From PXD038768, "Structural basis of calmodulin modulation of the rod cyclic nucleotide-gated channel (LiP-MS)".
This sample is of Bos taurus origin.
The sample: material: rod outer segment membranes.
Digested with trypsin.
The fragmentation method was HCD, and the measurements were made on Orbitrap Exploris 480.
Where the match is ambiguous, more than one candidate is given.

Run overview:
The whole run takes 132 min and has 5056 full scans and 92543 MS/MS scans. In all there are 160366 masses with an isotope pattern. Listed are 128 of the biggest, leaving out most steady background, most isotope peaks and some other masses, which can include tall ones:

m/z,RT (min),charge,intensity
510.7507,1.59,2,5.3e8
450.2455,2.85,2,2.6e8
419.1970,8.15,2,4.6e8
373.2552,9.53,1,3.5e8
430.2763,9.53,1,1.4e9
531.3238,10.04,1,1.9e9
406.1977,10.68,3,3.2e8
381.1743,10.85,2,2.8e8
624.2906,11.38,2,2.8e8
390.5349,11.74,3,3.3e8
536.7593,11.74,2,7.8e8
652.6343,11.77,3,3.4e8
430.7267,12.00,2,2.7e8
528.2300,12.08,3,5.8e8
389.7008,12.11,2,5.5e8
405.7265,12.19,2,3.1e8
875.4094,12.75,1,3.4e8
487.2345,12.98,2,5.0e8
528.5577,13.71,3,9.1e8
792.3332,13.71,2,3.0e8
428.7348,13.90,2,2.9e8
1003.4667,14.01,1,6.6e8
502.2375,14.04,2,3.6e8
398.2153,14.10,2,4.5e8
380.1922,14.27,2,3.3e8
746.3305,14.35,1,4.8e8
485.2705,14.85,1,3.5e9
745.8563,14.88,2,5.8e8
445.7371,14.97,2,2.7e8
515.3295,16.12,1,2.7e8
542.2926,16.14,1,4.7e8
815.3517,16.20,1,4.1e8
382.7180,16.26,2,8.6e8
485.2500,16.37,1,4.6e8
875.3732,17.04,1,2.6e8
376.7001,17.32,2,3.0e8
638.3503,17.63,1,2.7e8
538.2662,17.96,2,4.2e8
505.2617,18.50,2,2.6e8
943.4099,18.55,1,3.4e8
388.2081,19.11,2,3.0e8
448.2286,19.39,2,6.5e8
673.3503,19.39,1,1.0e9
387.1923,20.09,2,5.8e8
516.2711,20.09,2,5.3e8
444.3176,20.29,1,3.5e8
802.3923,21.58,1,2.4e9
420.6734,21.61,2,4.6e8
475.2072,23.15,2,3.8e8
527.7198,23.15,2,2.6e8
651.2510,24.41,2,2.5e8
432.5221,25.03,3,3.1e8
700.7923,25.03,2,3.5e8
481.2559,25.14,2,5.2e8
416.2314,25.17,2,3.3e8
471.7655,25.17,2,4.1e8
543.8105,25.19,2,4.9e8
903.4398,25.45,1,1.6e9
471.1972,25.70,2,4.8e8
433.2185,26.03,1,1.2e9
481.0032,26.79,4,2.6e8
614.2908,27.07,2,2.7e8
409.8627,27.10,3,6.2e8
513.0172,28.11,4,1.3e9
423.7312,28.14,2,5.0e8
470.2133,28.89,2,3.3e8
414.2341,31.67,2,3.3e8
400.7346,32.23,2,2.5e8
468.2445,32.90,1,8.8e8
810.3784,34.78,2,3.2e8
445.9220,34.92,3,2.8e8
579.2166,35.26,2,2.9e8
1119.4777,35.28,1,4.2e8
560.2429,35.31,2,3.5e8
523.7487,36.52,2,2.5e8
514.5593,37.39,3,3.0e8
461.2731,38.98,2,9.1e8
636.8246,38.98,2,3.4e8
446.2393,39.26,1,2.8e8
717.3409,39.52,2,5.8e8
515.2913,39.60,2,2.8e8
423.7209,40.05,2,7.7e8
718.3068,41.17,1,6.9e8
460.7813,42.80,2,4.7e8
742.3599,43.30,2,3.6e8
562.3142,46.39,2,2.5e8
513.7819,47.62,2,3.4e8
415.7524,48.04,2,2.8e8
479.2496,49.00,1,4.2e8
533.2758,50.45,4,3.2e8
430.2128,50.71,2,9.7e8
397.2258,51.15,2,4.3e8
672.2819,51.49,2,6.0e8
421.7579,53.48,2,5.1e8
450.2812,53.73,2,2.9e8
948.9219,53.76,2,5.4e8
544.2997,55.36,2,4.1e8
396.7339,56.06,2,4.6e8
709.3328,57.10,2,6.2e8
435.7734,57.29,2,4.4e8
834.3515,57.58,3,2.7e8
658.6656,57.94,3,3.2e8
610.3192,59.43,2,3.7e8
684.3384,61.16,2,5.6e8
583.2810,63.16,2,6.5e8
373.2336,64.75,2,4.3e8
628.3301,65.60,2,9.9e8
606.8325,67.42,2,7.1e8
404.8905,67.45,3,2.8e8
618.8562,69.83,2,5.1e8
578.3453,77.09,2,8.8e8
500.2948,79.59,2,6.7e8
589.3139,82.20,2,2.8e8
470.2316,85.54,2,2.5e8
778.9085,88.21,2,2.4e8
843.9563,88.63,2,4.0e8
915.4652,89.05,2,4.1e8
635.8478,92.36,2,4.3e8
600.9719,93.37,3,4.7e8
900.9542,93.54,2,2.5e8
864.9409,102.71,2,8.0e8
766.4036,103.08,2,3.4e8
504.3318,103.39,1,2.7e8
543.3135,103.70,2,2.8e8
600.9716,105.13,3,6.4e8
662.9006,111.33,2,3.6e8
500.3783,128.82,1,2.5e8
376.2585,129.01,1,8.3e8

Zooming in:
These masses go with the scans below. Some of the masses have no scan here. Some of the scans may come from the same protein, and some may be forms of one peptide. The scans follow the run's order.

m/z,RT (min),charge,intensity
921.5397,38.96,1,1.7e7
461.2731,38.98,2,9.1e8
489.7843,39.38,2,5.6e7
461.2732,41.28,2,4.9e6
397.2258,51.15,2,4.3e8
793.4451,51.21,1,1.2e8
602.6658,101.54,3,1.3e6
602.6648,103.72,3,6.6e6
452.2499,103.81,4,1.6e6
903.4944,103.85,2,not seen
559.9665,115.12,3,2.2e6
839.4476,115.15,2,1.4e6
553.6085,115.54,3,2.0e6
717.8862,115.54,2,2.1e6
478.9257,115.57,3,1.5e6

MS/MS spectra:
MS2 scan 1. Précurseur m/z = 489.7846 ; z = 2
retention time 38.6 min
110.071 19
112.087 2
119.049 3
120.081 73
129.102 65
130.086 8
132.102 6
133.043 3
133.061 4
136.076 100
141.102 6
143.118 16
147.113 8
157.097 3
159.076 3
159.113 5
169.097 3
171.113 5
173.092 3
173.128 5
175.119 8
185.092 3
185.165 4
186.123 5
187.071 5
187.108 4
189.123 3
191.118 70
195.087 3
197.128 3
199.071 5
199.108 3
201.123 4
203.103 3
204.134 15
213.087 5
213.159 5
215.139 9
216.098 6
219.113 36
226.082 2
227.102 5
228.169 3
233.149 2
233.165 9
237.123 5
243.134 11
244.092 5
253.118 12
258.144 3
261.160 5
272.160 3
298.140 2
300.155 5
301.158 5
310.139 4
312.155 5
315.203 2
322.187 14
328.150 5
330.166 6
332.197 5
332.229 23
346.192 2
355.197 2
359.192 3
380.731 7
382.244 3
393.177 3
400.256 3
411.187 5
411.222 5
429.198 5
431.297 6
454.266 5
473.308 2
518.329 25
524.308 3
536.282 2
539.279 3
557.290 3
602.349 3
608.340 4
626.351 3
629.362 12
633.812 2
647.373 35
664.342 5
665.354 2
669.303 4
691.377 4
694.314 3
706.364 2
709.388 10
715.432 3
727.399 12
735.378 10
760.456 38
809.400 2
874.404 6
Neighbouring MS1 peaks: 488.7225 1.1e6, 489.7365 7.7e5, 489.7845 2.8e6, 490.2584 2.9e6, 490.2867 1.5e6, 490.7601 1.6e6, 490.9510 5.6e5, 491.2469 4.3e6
ID: AFLESVK(+57.02)K - 60%; alternatively AFLESVKK(+57.02) - 15%; alternatively anything else - 25%
Positional isomers that this scan does not fully resolve.
Protein: Peripherin-2 (PRPH2, P17810), if the peptide is right
Annotation, assuming the first: 120.081 [immonium F], 129.102 [y1-H2O], 130.086 [y1-NH3], 147.113 [y1], 191.118 [a2], 219.113 [b2], 312.155 [int(LES-H2O)], 315.203 [y2-NH3], 330.166 [int(LES)], 332.197 [b3], 332.229 [y2], 380.731 [y6 2+], 431.297 [y3], 454.266 [y7 2+], 518.329 [y4], 629.362 [y5-H2O], 647.373 [y5], 760.456 [y6]

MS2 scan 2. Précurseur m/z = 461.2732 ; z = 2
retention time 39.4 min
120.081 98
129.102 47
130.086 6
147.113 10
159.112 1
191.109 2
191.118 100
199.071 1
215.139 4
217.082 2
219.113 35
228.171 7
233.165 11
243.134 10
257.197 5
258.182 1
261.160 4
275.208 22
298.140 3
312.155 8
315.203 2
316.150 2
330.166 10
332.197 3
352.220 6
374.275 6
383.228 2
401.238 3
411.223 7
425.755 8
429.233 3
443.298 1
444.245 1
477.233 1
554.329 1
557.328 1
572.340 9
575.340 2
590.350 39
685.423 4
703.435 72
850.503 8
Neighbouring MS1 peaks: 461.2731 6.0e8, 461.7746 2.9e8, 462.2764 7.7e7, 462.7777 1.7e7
ID: AFLESVKK - 98%
Protein: Peripherin-2 (PRPH2, P17810)
Annotation: 120.081 [immonium F], 129.102 [y1-H2O], 130.086 [y1-NH3], 147.113 [y1], 191.118 [a2], 199.071 [int(ES-H2O)], 215.139 [int(LE-CO)], 217.082 [int(ES)], 219.113 [b2], 228.171 [int(VK)], 233.165 [int(FL-CO)], 243.134 [int(LE)], 257.197 [y2-H2O], 258.182 [y2-NH3], 261.160 [int(FL)], 275.208 [y2], 298.140 [int(ESV-H2O)], 312.155 [int(LES-H2O)], 315.203 [int(SVK)], 316.150 [int(ESV)], 330.166 [int(LES)], 332.197 [b3], 352.220 [y6 2+], 374.275 [y3], 425.755 [y7 2+], 429.233 [int(LESV)], 443.298 [y4-H2O], 444.245 [int(ESVK)], 477.233 [int(FLES)], 572.340 [y5-H2O], 590.350 [y5], 685.423 [y6-H2O], 703.435 [y6], 850.503 [y7]

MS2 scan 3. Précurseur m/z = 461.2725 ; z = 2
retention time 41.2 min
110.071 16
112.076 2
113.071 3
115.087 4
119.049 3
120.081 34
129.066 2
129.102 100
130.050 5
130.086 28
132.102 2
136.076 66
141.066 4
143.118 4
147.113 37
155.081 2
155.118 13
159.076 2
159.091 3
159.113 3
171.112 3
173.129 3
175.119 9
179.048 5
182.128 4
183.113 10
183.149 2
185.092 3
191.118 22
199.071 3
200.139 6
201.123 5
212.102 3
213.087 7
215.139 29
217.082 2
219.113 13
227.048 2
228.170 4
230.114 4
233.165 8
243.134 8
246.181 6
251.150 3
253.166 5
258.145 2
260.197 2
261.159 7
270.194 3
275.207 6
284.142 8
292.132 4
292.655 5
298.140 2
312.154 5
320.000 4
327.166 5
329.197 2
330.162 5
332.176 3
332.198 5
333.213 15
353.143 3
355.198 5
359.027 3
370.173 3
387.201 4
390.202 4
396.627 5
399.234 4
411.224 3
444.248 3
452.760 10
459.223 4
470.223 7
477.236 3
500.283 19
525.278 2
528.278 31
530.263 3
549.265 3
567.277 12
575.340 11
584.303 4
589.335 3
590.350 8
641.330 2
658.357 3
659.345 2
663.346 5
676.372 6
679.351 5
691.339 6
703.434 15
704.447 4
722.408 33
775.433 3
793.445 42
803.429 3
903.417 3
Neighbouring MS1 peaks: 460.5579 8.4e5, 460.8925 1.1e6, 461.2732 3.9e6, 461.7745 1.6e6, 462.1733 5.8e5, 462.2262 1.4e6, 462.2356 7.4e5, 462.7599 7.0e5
ID: KAFLESVK - 99%
Protein: Peripherin-2 (PRPH2, P17810)
Annotation: 120.081 [immonium F], 129.102 [y1-H2O], 130.086 [y1-NH3], 147.113 [y1], 182.128 [b2-H2O], 183.113 [b2-NH3], 200.139 [b2], 228.170 [y2-H2O], 246.181 [y2], 329.197 [b3-H2O], 332.198 [int(AFL)], 333.213 [y3], 390.202 [int(FLE)], 444.248 [y4-H2O], 452.760 [precursor-NH3 2+], 477.236 [int(FLES)], 575.340 [y5], 589.335 [b5], 658.357 [b6-H2O], 659.345 [b6-NH3], 676.372 [b6], 722.408 [y6], 775.433 [b7], 793.445 [y7]

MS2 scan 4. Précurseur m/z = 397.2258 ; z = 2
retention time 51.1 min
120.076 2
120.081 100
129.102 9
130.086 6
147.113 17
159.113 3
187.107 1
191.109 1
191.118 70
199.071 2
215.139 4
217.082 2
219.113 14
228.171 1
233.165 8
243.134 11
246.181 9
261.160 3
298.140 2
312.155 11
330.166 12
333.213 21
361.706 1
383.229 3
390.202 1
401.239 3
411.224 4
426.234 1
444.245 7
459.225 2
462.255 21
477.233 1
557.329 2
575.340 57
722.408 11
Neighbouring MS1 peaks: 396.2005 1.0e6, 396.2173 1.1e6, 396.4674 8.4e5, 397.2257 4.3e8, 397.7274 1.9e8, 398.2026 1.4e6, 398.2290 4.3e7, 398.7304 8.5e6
Against scan 3, the neutral mass is about 128.09 Da lighter. Shared peaks include that scan's y1, y2, y3, y5 and y6.
ID: AFLESVK - 99%
Protein: Peripherin-2 (PRPH2, P17810)
Annotation: 120.081 [immonium F], 129.102 [y1-H2O], 130.086 [y1-NH3], 147.113 [y1], 159.113 [int(SV-CO)], 187.107 [int(SV)], 191.118 [a2], 199.071 [int(ES-H2O)], 215.139 [int(LE-CO)], 217.082 [int(ES)], 219.113 [b2], 228.171 [y2-H2O], 233.165 [int(FL-CO)], 243.134 [int(LE)], 246.181 [y2], 261.160 [int(FL)], 312.155 [int(LES-H2O)], 330.166 [int(LES)], 333.213 [y3], 361.706 [y6 2+], 390.202 [int(FLE)], 444.245 [y4-H2O], 462.255 [y4], 477.233 [int(FLES)], 557.329 [y5-H2O], 575.340 [y5], 722.408 [y6]

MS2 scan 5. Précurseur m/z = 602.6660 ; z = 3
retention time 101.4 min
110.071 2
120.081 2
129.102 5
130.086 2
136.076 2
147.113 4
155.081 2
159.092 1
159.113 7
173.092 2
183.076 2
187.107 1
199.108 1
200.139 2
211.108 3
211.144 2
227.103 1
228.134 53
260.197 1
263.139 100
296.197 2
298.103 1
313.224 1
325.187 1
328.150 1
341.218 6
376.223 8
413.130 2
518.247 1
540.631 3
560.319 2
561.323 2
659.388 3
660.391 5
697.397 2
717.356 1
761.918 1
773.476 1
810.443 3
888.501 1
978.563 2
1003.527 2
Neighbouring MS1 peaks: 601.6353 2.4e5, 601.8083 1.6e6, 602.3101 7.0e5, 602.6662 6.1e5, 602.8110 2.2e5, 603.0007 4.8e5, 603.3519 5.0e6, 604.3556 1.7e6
ID: SVPETWKAFLESVK(+57.02)K - 20%; alternatively SVPETWKAFLE(+57.02)SVKK - 15%; alternatively anything else - 65%
Positional isomers that this scan does not fully resolve.
Protein: Peripherin-2 (PRPH2, P17810), if the peptide is right
Annotation, assuming the first: 120.081 [immonium F], 129.102 [y1-H2O], 130.086 [y1-NH3], 147.113 [y1], 159.092 [immonium W], 159.113 [a2], 187.107 [b2], 540.631 [y13 3+], 697.397 [y11 2+], 761.918 [y12 2+], 810.443 [y13 2+], 978.563 [y8]

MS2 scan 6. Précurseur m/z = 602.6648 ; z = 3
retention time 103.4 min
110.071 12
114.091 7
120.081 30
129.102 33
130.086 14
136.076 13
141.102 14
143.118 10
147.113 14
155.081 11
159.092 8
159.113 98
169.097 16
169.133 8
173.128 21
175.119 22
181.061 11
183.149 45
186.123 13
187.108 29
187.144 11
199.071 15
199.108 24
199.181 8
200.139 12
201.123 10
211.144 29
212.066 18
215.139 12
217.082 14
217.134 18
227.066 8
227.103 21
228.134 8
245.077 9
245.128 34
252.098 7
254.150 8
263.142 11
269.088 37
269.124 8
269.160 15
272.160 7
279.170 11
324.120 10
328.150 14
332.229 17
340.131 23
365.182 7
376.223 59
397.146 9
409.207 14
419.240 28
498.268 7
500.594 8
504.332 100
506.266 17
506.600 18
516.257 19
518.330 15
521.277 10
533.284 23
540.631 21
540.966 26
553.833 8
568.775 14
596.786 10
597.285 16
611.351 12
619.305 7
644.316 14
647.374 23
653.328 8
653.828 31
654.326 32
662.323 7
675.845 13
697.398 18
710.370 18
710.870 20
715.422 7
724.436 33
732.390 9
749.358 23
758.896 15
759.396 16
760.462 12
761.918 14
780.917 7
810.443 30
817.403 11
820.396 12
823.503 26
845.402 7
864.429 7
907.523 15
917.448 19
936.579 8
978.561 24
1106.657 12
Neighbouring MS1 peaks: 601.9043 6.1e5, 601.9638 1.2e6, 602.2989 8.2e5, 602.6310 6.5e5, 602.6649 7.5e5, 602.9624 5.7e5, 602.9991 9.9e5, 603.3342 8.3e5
ID: SVPETWKAFLESVK(+57.02)K - 90%
Protein: Peripherin-2 (PRPH2, P17810)
Annotation: 120.081 [immonium F], 129.102 [y1-H2O], 130.086 [y1-NH3], 147.113 [y1], 159.092 [immonium W], 159.113 [a2], 169.097 [b2-H2O], 187.108 [b2], 328.150 [int(PET)], 332.229 [y2], 518.330 [y4], 533.284 [int(WKAF)], 540.631 [y13 3+], 540.966 [y13 3+ 13C], 553.833 [y9 2+], 647.374 [y5], 697.398 [y11 2+], 760.462 [y6], 761.918 [y12 2+], 810.443 [y13 2+], 907.523 [y7], 978.561 [y8], 1106.657 [y9]

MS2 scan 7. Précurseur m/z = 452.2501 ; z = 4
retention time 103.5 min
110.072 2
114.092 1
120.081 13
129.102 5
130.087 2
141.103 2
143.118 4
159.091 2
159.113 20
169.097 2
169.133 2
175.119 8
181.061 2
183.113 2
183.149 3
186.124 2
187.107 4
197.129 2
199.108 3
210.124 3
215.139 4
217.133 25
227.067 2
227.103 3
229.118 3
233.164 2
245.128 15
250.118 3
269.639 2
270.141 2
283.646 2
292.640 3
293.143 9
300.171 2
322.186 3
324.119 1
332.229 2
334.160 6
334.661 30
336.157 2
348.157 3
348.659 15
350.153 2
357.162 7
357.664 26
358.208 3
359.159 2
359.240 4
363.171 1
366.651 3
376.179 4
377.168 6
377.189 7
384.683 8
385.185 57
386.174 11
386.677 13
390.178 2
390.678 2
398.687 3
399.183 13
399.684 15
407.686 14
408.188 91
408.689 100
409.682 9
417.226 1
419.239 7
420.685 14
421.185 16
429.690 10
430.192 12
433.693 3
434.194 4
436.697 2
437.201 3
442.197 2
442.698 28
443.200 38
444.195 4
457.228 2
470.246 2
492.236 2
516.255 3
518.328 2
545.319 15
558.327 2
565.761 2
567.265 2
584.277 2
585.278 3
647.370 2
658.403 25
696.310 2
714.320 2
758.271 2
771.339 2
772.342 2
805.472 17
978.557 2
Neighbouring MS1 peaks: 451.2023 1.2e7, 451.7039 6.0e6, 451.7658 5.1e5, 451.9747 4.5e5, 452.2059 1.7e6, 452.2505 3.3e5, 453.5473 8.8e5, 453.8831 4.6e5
ID: SVPETWKAFLESVK(+57.02)K - 40%; alternatively anything else - 60%
Protein: Peripherin-2 (PRPH2, P17810), if the peptide is right
Annotation: 120.081 [immonium F], 129.102 [y1-H2O], 130.087 [y1-NH3], 159.091 [immonium W], 159.113 [a2], 169.097 [b2-H2O], 187.107 [b2], 332.229 [y2], 518.328 [y4], 545.319 [y9-NH3 2+], 647.370 [y5], 978.557 [y8]

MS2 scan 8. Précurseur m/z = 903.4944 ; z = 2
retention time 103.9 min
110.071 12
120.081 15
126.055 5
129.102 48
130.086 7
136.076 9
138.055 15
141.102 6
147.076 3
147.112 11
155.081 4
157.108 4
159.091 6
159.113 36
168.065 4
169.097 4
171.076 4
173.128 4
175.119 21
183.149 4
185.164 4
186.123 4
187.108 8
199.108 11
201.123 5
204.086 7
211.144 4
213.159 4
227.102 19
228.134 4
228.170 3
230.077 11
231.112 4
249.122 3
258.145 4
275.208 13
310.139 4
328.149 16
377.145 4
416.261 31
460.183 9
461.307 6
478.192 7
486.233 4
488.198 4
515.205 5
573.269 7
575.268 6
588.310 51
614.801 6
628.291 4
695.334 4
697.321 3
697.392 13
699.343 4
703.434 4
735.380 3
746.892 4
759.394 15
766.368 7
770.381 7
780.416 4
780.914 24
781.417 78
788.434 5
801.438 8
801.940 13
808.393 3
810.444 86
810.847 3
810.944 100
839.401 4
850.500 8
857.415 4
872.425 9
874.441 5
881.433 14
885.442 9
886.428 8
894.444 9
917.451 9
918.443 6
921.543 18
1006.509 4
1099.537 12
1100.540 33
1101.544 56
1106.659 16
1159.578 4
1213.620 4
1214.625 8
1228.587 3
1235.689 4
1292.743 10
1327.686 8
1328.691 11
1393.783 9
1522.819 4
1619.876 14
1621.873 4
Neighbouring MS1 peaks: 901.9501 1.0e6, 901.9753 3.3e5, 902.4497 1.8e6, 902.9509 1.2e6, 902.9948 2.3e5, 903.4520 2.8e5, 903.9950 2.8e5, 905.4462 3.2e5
Same neutral mass as scan 6, at another charge and at about the same time. A modification may sit on another residue here, which would move the fragments between the two sites. Shared peaks include that scan's b2, y1, y9, y11 2+ and y13 2+.
ID: SVPETWK(+57.02)AFLESVKK - 90%
Protein: Peripherin-2 (PRPH2, P17810)
Annotation: 120.081 [immonium F], 129.102 [y1-H2O], 130.086 [y1-NH3], 147.112 [y1], 159.091 [immonium W], 159.113 [a2], 169.097 [b2-H2O], 187.108 [b2], 275.208 [y2], 310.139 [int(PET-H2O)], 328.149 [int(PET)], 461.307 [y4], 697.392 [y11 2+], 699.343 [int(PETWK(+57.02))], 703.434 [y6], 770.381 [int(PETWK(+57.02)A)], 801.438 [y13-H2O 2+], 801.940 [y13-NH3 2+], 810.444 [y13 2+], 810.944 [y13 2+ 13C], 850.500 [y7], 885.442 [b7], 921.543 [y8], 1106.659 [y9], 1292.743 [y10], 1393.783 [y11], 1522.819 [y12], 1619.876 [y13]

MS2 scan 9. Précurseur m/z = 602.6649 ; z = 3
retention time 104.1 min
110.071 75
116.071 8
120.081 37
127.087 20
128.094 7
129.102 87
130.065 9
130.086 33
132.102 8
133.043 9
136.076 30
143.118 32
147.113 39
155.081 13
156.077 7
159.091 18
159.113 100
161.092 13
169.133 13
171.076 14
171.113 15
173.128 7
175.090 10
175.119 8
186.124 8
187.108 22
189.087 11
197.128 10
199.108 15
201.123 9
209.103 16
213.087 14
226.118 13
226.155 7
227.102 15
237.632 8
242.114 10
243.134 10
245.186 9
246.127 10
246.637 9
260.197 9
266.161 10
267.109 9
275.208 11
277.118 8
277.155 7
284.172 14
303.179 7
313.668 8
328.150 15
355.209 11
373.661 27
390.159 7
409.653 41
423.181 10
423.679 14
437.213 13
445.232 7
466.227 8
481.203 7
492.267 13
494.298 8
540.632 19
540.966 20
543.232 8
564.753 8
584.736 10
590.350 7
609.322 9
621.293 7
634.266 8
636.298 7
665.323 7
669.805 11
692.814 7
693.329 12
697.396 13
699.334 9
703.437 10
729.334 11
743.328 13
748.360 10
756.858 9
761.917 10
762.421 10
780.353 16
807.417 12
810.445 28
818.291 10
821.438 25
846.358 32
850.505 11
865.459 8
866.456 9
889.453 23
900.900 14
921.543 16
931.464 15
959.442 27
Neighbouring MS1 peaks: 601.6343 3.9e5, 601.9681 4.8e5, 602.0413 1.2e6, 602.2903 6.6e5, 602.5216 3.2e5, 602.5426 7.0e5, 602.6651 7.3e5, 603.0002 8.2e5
The same precursor as scan 6. A modification may sit on another residue here, which would move the fragments between the two sites. The peaks in common include that scan's b2, y1, y11 2+, y12 2+, y13 2+ and y13 3+.
ID: SVPETWK(+57.02)AFLESVKK - 70%; alternatively anything else - 30%
Protein: Peripherin-2 (PRPH2, P17810), if the peptide is right
Annotation: 120.081 [immonium F], 129.102 [y1-H2O], 130.086 [y1-NH3], 147.113 [y1], 159.091 [immonium W], 159.113 [a2], 187.108 [b2], 275.208 [y2], 328.150 [int(PET)], 540.632 [y13 3+], 540.966 [y13 3+ 13C], 590.350 [y5], 697.396 [y11 2+], 703.437 [y6], 761.917 [y12 2+], 762.421 [y12 2+ 13C], 810.445 [y13 2+], 821.438 [b14-H2O 2+], 850.505 [y7], 921.543 [y8]

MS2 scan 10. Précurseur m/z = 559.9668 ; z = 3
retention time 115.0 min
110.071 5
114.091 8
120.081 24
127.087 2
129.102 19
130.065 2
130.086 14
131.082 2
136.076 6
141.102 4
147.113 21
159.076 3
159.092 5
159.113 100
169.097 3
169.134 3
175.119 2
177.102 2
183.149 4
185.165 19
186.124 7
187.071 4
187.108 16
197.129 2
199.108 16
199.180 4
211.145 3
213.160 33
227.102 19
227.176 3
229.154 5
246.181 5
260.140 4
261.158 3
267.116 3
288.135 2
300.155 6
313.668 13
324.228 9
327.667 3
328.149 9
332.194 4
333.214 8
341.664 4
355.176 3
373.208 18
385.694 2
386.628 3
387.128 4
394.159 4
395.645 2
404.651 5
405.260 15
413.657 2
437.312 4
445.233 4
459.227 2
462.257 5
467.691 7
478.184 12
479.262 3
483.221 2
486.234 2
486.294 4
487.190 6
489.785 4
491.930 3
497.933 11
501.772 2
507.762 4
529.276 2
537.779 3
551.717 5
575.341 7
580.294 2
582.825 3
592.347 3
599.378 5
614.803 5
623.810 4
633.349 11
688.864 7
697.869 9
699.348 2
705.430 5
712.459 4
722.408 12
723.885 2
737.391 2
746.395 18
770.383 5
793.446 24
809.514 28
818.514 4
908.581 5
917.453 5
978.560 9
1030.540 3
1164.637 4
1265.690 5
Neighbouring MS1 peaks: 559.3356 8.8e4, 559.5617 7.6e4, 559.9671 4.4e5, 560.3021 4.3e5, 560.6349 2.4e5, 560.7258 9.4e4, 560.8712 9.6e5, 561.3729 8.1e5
Compared with scan 6, this peptide measures about 128.09 Da lighter. Recurring here: scan 6's b2 and y1. Shifted by that mass, divided by the ion's charge: scan 6's y9 to 978.560 (y8 here), y9 2+ to 489.785 (y8 2+ here), y11 2+ to 633.349 (y10 2+ here), y12 2+ to 697.869 (y11 2+ here), y13 2+ to 746.395 (y12 2+ here).
ID: SVPETWK(+57.02)AFLESVK - 90%
Protein: Peripherin-2 (PRPH2, P17810)
Annotation: 120.081 [immonium F], 129.102 [y1-H2O], 130.086 [y1-NH3], 147.113 [y1], 159.092 [immonium W], 159.113 [a2], 169.097 [b2-H2O], 169.134 [int(VP-CO)], 187.108 [b2], 197.129 [int(VP)], 199.108 [int(PE-CO)], 227.102 [int(PE)], 229.154 [y2-NH3], 246.181 [y2], 260.140 [int(TW-CO)], 261.158 [int(FL)], 288.135 [int(TW)], 328.149 [int(PET)], 332.194 [int(AFL)], 333.214 [y3], 445.233 [y4-NH3], 462.257 [y4], 489.785 [y8 2+], 497.933 [y12 3+], 575.341 [y5], 582.825 [y9 2+], 633.349 [y10 2+], 688.864 [y11-H2O 2+], 697.869 [y11 2+], 699.348 [int(PETWK(+57.02))], 722.408 [y6], 737.391 [y12-H2O 2+], 746.395 [y12 2+], 770.383 [int(PETWK(+57.02)A)], 793.446 [y7], 978.560 [y8], 1164.637 [y9], 1265.690 [y10]

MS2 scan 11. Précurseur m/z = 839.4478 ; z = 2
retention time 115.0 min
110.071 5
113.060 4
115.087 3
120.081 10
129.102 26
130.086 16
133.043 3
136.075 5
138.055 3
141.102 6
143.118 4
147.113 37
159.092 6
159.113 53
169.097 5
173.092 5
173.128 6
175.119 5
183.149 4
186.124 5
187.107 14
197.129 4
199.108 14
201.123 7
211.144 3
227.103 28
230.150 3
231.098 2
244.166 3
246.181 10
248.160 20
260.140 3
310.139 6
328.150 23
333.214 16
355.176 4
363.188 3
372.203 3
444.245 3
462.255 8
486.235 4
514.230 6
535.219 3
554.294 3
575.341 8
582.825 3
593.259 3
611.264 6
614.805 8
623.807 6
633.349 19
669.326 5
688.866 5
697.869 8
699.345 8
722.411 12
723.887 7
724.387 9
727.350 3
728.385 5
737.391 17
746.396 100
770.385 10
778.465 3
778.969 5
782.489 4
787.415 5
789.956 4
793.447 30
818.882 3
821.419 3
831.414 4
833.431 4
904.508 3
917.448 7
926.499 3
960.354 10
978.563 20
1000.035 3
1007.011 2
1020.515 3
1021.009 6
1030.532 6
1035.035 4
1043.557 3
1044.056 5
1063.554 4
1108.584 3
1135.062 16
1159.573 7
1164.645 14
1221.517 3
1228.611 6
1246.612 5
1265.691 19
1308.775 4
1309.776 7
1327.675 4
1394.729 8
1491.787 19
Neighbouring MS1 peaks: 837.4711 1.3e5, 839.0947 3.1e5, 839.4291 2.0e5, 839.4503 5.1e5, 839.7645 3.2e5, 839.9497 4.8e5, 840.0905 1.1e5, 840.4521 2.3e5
The same neutral mass as scan 10, in a different charge state and at about the same time. Shared peaks include scan 10's y7, y8, y9, y9 2+, y10, y10 2+, y11 2+ and y12 2+.
ID: SVPETWK(+57.02)AFLESVK - 90%
Protein: Peripherin-2 (PRPH2, P17810)
Annotation: 120.081 [immonium F], 129.102 [y1-H2O], 130.086 [y1-NH3], 147.113 [y1], 159.092 [immonium W], 159.113 [a2], 169.097 [b2-H2O], 187.107 [b2], 197.129 [int(VP)], 199.108 [int(PE-CO)], 227.103 [int(PE)], 231.098 [int(ET)], 246.181 [y2], 310.139 [int(PET-H2O)], 328.150 [int(PET)], 333.214 [y3], 372.203 [int(WK(+57.02))], 444.245 [y4-H2O], 462.255 [y4], 514.230 [int(PETW)], 575.341 [y5], 582.825 [y9 2+], 633.349 [y10 2+], 688.866 [y11-H2O 2+], 697.869 [y11 2+], 699.345 [int(PETWK(+57.02))], 722.411 [y6], 737.391 [y12-H2O 2+], 746.396 [y12 2+], 770.385 [int(PETWK(+57.02)A)], 787.415 [y13-NH3 2+], 793.447 [y7], 978.563 [y8], 1164.645 [y9], 1265.691 [y10], 1327.675 [b11-H2O], 1394.729 [y11], 1491.787 [y12]

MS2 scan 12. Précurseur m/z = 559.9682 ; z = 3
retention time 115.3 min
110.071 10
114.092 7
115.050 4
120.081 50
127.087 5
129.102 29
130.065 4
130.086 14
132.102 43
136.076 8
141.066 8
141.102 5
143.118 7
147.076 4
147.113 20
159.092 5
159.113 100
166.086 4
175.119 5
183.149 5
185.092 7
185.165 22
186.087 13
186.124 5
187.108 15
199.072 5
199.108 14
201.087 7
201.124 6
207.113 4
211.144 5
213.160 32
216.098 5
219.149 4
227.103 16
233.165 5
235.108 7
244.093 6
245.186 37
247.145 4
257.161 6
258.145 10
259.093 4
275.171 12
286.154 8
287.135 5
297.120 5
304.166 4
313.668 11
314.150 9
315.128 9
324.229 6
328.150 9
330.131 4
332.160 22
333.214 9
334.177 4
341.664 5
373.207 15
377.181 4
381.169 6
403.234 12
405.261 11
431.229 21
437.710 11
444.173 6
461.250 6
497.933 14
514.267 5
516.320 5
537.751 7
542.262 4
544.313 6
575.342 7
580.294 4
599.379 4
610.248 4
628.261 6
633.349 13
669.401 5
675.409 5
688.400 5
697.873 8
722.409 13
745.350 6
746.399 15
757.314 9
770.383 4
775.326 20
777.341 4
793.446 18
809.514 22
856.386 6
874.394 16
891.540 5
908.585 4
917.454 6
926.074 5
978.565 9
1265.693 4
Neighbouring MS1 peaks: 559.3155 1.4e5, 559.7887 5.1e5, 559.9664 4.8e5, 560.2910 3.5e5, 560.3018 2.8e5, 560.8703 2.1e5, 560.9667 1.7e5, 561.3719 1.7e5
Same neutral mass as scan 11, at another charge and at about the same time. The peaks in common include that scan's y5, y6, y7, y8, y10, y10 2+, y11 2+ and y12 2+.
ID: SVPETWK(+57.02)AFLESVK - 90%
Protein: Peripherin-2 (PRPH2, P17810)
Annotation: 120.081 [immonium F], 129.102 [y1-H2O], 130.086 [y1-NH3], 147.113 [y1], 159.092 [immonium W], 159.113 [a2], 187.108 [b2], 328.150 [int(PET)], 333.214 [y3], 497.933 [y12 3+], 575.342 [y5], 633.349 [y10 2+], 697.873 [y11 2+], 722.409 [y6], 746.399 [y12 2+], 770.383 [int(PETWK(+57.02)A)], 793.446 [y7], 978.565 [y8], 1265.693 [y10]

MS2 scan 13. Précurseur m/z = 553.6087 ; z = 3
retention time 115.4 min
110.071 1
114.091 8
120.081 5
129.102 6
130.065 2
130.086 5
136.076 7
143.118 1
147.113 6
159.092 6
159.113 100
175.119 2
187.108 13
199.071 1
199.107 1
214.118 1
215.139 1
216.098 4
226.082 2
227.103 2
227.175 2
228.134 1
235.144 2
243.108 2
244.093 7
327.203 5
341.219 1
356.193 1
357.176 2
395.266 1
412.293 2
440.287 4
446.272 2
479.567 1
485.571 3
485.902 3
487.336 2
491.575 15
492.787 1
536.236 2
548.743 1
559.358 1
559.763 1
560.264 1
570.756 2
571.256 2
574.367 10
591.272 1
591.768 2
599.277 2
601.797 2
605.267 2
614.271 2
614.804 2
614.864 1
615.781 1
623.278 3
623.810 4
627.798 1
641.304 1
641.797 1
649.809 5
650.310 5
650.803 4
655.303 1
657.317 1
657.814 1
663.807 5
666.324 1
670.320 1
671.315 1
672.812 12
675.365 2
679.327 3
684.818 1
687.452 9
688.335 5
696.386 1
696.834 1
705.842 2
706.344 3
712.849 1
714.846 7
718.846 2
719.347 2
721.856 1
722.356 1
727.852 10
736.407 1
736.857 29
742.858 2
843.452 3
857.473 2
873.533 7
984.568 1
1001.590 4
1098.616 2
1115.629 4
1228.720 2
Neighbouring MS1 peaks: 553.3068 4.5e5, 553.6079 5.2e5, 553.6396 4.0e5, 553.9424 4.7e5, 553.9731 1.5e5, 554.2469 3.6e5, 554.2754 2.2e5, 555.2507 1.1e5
ID: SVPETWKAFLESVK with a calcium ion in place of two protons (+37.947 Da); the site is not settled - 35%; alternatively anything else - 65%
Protein: Peripherin-2 (PRPH2, P17810), if the peptide is right
Annotation: 120.081 [immonium F], 129.102 [y1-H2O], 130.086 [y1-NH3], 147.113 [y1], 159.092 [immonium W], 159.113 [a2], 187.108 [b2], 491.575 [y12 3+], 599.277 [b10 2+], 663.807 [b11 2+], 679.327 [y11-H2O 2+], 688.335 [y11 2+], 727.852 [y12-H2O 2+], 736.857 [y12 2+]

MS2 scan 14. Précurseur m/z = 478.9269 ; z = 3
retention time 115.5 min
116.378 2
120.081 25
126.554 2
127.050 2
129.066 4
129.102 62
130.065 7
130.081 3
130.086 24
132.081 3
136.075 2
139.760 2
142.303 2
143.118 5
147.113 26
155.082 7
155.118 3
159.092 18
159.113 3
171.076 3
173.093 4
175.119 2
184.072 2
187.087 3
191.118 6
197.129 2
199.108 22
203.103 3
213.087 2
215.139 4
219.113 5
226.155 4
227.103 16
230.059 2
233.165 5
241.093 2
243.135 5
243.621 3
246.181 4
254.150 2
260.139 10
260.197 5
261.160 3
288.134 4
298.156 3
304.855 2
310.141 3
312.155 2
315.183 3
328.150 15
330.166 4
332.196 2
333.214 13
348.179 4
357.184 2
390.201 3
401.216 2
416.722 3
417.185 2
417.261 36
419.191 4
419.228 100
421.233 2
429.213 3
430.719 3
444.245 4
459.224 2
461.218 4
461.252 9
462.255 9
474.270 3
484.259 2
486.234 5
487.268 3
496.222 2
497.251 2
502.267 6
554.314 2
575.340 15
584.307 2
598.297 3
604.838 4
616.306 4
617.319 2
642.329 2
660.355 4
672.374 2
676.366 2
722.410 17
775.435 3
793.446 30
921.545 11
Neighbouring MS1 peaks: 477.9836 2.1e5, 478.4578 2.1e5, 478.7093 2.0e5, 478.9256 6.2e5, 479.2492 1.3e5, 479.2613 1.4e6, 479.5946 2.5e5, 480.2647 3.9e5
Relative to scan 10, the neutral mass is about 243.12 Da lighter. Recurring here: scan 10's y1, y2, y3, y4, y5, y6 and y7.
ID: PETWKAFLESVK - 99%
Protein: Peripherin-2 (PRPH2, P17810)
Annotation: 120.081 [immonium F], 129.102 [y1-H2O], 130.086 [y1-NH3], 147.113 [y1], 159.092 [immonium W], 191.118 [int(AF-CO)], 199.108 [a2], 215.139 [int(LE-CO)], 219.113 [int(AF)], 227.103 [b2], 233.165 [int(FL-CO)], 243.135 [int(LE)], 246.181 [y2], 260.139 [int(TW-CO)], 261.160 [int(FL)], 288.134 [int(TW)], 310.141 [b3-H2O], 312.155 [int(LES-H2O)], 315.183 [int(WK)], 328.150 [b3], 330.166 [int(LES)], 332.196 [int(AFL)], 333.214 [y3], 348.179 [b6-H2O 2+], 357.184 [b6 2+], 390.201 [int(FLE)], 430.719 [b7 2+], 444.245 [y4-H2O], 462.255 [y4], 487.268 [int(TWKA)], 496.222 [b4-H2O], 554.314 [y9 2+], 575.340 [y5], 604.838 [y10 2+], 642.329 [b5], 660.355 [y11-H2O 2+], 722.410 [y6], 775.435 [y7-H2O], 793.446 [y7], 921.545 [y8]

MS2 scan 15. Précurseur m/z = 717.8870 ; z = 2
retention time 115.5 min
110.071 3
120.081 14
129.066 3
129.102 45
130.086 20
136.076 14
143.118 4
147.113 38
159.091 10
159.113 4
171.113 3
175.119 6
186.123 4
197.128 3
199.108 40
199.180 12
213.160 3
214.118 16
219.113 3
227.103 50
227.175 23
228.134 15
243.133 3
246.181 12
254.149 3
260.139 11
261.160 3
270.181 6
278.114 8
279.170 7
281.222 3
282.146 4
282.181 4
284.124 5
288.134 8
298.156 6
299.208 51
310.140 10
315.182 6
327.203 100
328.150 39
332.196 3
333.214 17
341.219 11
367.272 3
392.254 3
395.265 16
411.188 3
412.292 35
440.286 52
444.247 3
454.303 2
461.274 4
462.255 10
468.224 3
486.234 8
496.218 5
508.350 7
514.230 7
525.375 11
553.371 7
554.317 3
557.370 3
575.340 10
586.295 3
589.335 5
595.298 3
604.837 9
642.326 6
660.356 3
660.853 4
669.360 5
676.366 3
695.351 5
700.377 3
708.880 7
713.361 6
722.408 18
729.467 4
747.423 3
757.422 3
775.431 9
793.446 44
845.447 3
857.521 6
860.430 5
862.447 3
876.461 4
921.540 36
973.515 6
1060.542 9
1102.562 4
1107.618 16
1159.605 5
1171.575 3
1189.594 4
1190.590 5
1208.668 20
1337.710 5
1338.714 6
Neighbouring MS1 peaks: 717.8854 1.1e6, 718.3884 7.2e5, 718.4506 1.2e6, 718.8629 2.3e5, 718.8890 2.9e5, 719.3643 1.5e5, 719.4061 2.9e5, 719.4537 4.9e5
Same neutral mass as scan 14, at another charge and at about the same time. The peaks in common include that scan's y3, y4, y5, y6, y7, y8, y9 2+ and y10 2+.
ID: PETWKAFLESVK - 99%
Protein: Peripherin-2 (PRPH2, P17810)
Annotation: 120.081 [immonium F], 129.102 [y1-H2O], 130.086 [y1-NH3], 147.113 [y1], 159.091 [immonium W], 199.108 [a2], 219.113 [int(AF)], 227.103 [b2], 243.133 [int(LE)], 246.181 [y2], 260.139 [int(TW-CO)], 261.160 [int(FL)], 288.134 [int(TW)], 310.140 [b3-H2O], 315.182 [int(WK)], 328.150 [b3], 332.196 [int(AFL)], 333.214 [y3], 444.247 [y4-H2O], 461.274 [y8 2+], 462.255 [y4], 486.234 [a4], 496.218 [b4-H2O], 514.230 [b4], 554.317 [y9 2+], 575.340 [y5], 586.295 [b10-H2O 2+], 595.298 [b10 2+], 604.837 [y10 2+], 642.326 [b5], 660.356 [y11-H2O 2+], 660.853 [y11-H2O 2+ 13C], 669.360 [y11 2+], 695.351 [b6-H2O], 708.880 [precursor-H2O 2+], 713.361 [b6], 722.408 [y6], 775.431 [y7-H2O], 793.446 [y7], 860.430 [b7], 921.540 [y8], 973.515 [b8], 1102.562 [b9], 1107.618 [y9], 1171.575 [b10-H2O], 1189.594 [b10], 1190.590 [b10 13C], 1208.668 [y10], 1337.710 [y11], 1338.714 [y11 13C]

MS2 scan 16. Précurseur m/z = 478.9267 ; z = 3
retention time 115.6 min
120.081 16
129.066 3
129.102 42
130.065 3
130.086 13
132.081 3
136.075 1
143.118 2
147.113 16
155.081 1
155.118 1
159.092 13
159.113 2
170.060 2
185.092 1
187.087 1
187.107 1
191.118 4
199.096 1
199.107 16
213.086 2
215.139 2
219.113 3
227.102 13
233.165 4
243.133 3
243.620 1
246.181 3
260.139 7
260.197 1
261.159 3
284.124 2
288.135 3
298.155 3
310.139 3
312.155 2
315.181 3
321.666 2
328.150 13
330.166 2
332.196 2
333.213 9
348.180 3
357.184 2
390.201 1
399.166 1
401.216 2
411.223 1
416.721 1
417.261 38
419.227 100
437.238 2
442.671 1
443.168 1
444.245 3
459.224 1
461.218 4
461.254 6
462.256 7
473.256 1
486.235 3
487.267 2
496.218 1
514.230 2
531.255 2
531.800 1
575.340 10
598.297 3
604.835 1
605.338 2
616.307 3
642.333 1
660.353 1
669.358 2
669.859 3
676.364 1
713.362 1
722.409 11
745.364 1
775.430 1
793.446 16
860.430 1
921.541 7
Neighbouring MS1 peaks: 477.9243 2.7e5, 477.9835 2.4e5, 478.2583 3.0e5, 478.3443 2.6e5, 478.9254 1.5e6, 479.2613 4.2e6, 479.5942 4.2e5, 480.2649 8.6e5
Same precursor as scan 14 and at about the same time. Recurring here: scan 14's y2, y3, y4, y5, y6, y7, y8 and y10 2+.
ID: PETWKAFLESVK - 99%
Protein: Peripherin-2 (PRPH2, P17810)
Annotation: 120.081 [immonium F], 129.102 [y1-H2O], 130.086 [y1-NH3], 147.113 [y1], 159.092 [immonium W], 199.107 [a2], 227.102 [b2], 246.181 [y2], 310.139 [b3-H2O], 312.155 [int(LES-H2O)], 321.666 [b5 2+], 328.150 [b3], 330.166 [int(LES)], 332.196 [int(AFL)], 333.213 [y3], 348.180 [b6-H2O 2+], 357.184 [b6 2+], 390.201 [int(FLE)], 444.245 [y4-H2O], 462.256 [y4], 486.235 [a4], 487.267 [int(TWKA)], 496.218 [b4-H2O], 514.230 [b4], 575.340 [y5], 604.835 [y10 2+], 605.338 [y10 2+ 13C], 660.353 [y11-H2O 2+], 669.358 [y11 2+], 669.859 [y11 2+ 13C], 713.362 [b6], 722.409 [y6], 775.430 [y7-H2O], 793.446 [y7], 860.430 [b7], 921.541 [y8]

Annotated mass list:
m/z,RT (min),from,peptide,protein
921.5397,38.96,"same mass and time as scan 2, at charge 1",AFLESVKK,PRPH2
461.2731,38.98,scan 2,AFLESVKK,PRPH2
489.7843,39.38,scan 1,AFLESVK(+57.02)K (uncertain),"PRPH2, if the peptide is right"
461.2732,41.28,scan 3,KAFLESVK,PRPH2
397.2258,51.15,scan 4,AFLESVK,PRPH2
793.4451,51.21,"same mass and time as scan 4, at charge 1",AFLESVK,PRPH2
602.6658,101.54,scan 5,SVPETWKAFLESVK(+57.02)K (only a guess),"PRPH2, if the peptide is right"
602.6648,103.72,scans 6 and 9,SVPETWKAFLESVK(+57.02)K,PRPH2
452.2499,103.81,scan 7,SVPETWKAFLESVK(+57.02)K (only a guess),"PRPH2, if the peptide is right"
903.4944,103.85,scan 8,SVPETWK(+57.02)AFLESVKK,PRPH2
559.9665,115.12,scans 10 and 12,SVPETWK(+57.02)AFLESVK,PRPH2
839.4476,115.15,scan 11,SVPETWK(+57.02)AFLESVK,PRPH2
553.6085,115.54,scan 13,"SVPETWKAFLESVK plus a calcium ion in place of two protons (+37.947 Da), site not determined (only a guess)","PRPH2, if the peptide is right"
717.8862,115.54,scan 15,PETWKAFLESVK,PRPH2
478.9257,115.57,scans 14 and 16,PETWKAFLESVK,PRPH2

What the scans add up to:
- Scans 2, 3, 4, 6, 8, 10, 11, 12, 14, 15 and 16: 6 peptides of Peripherin-2 (PRPH2, P17810). These scans cover residues 311-325 of its 346 residues. Scans 1, 5, 7, 9 and 13 may belong here too.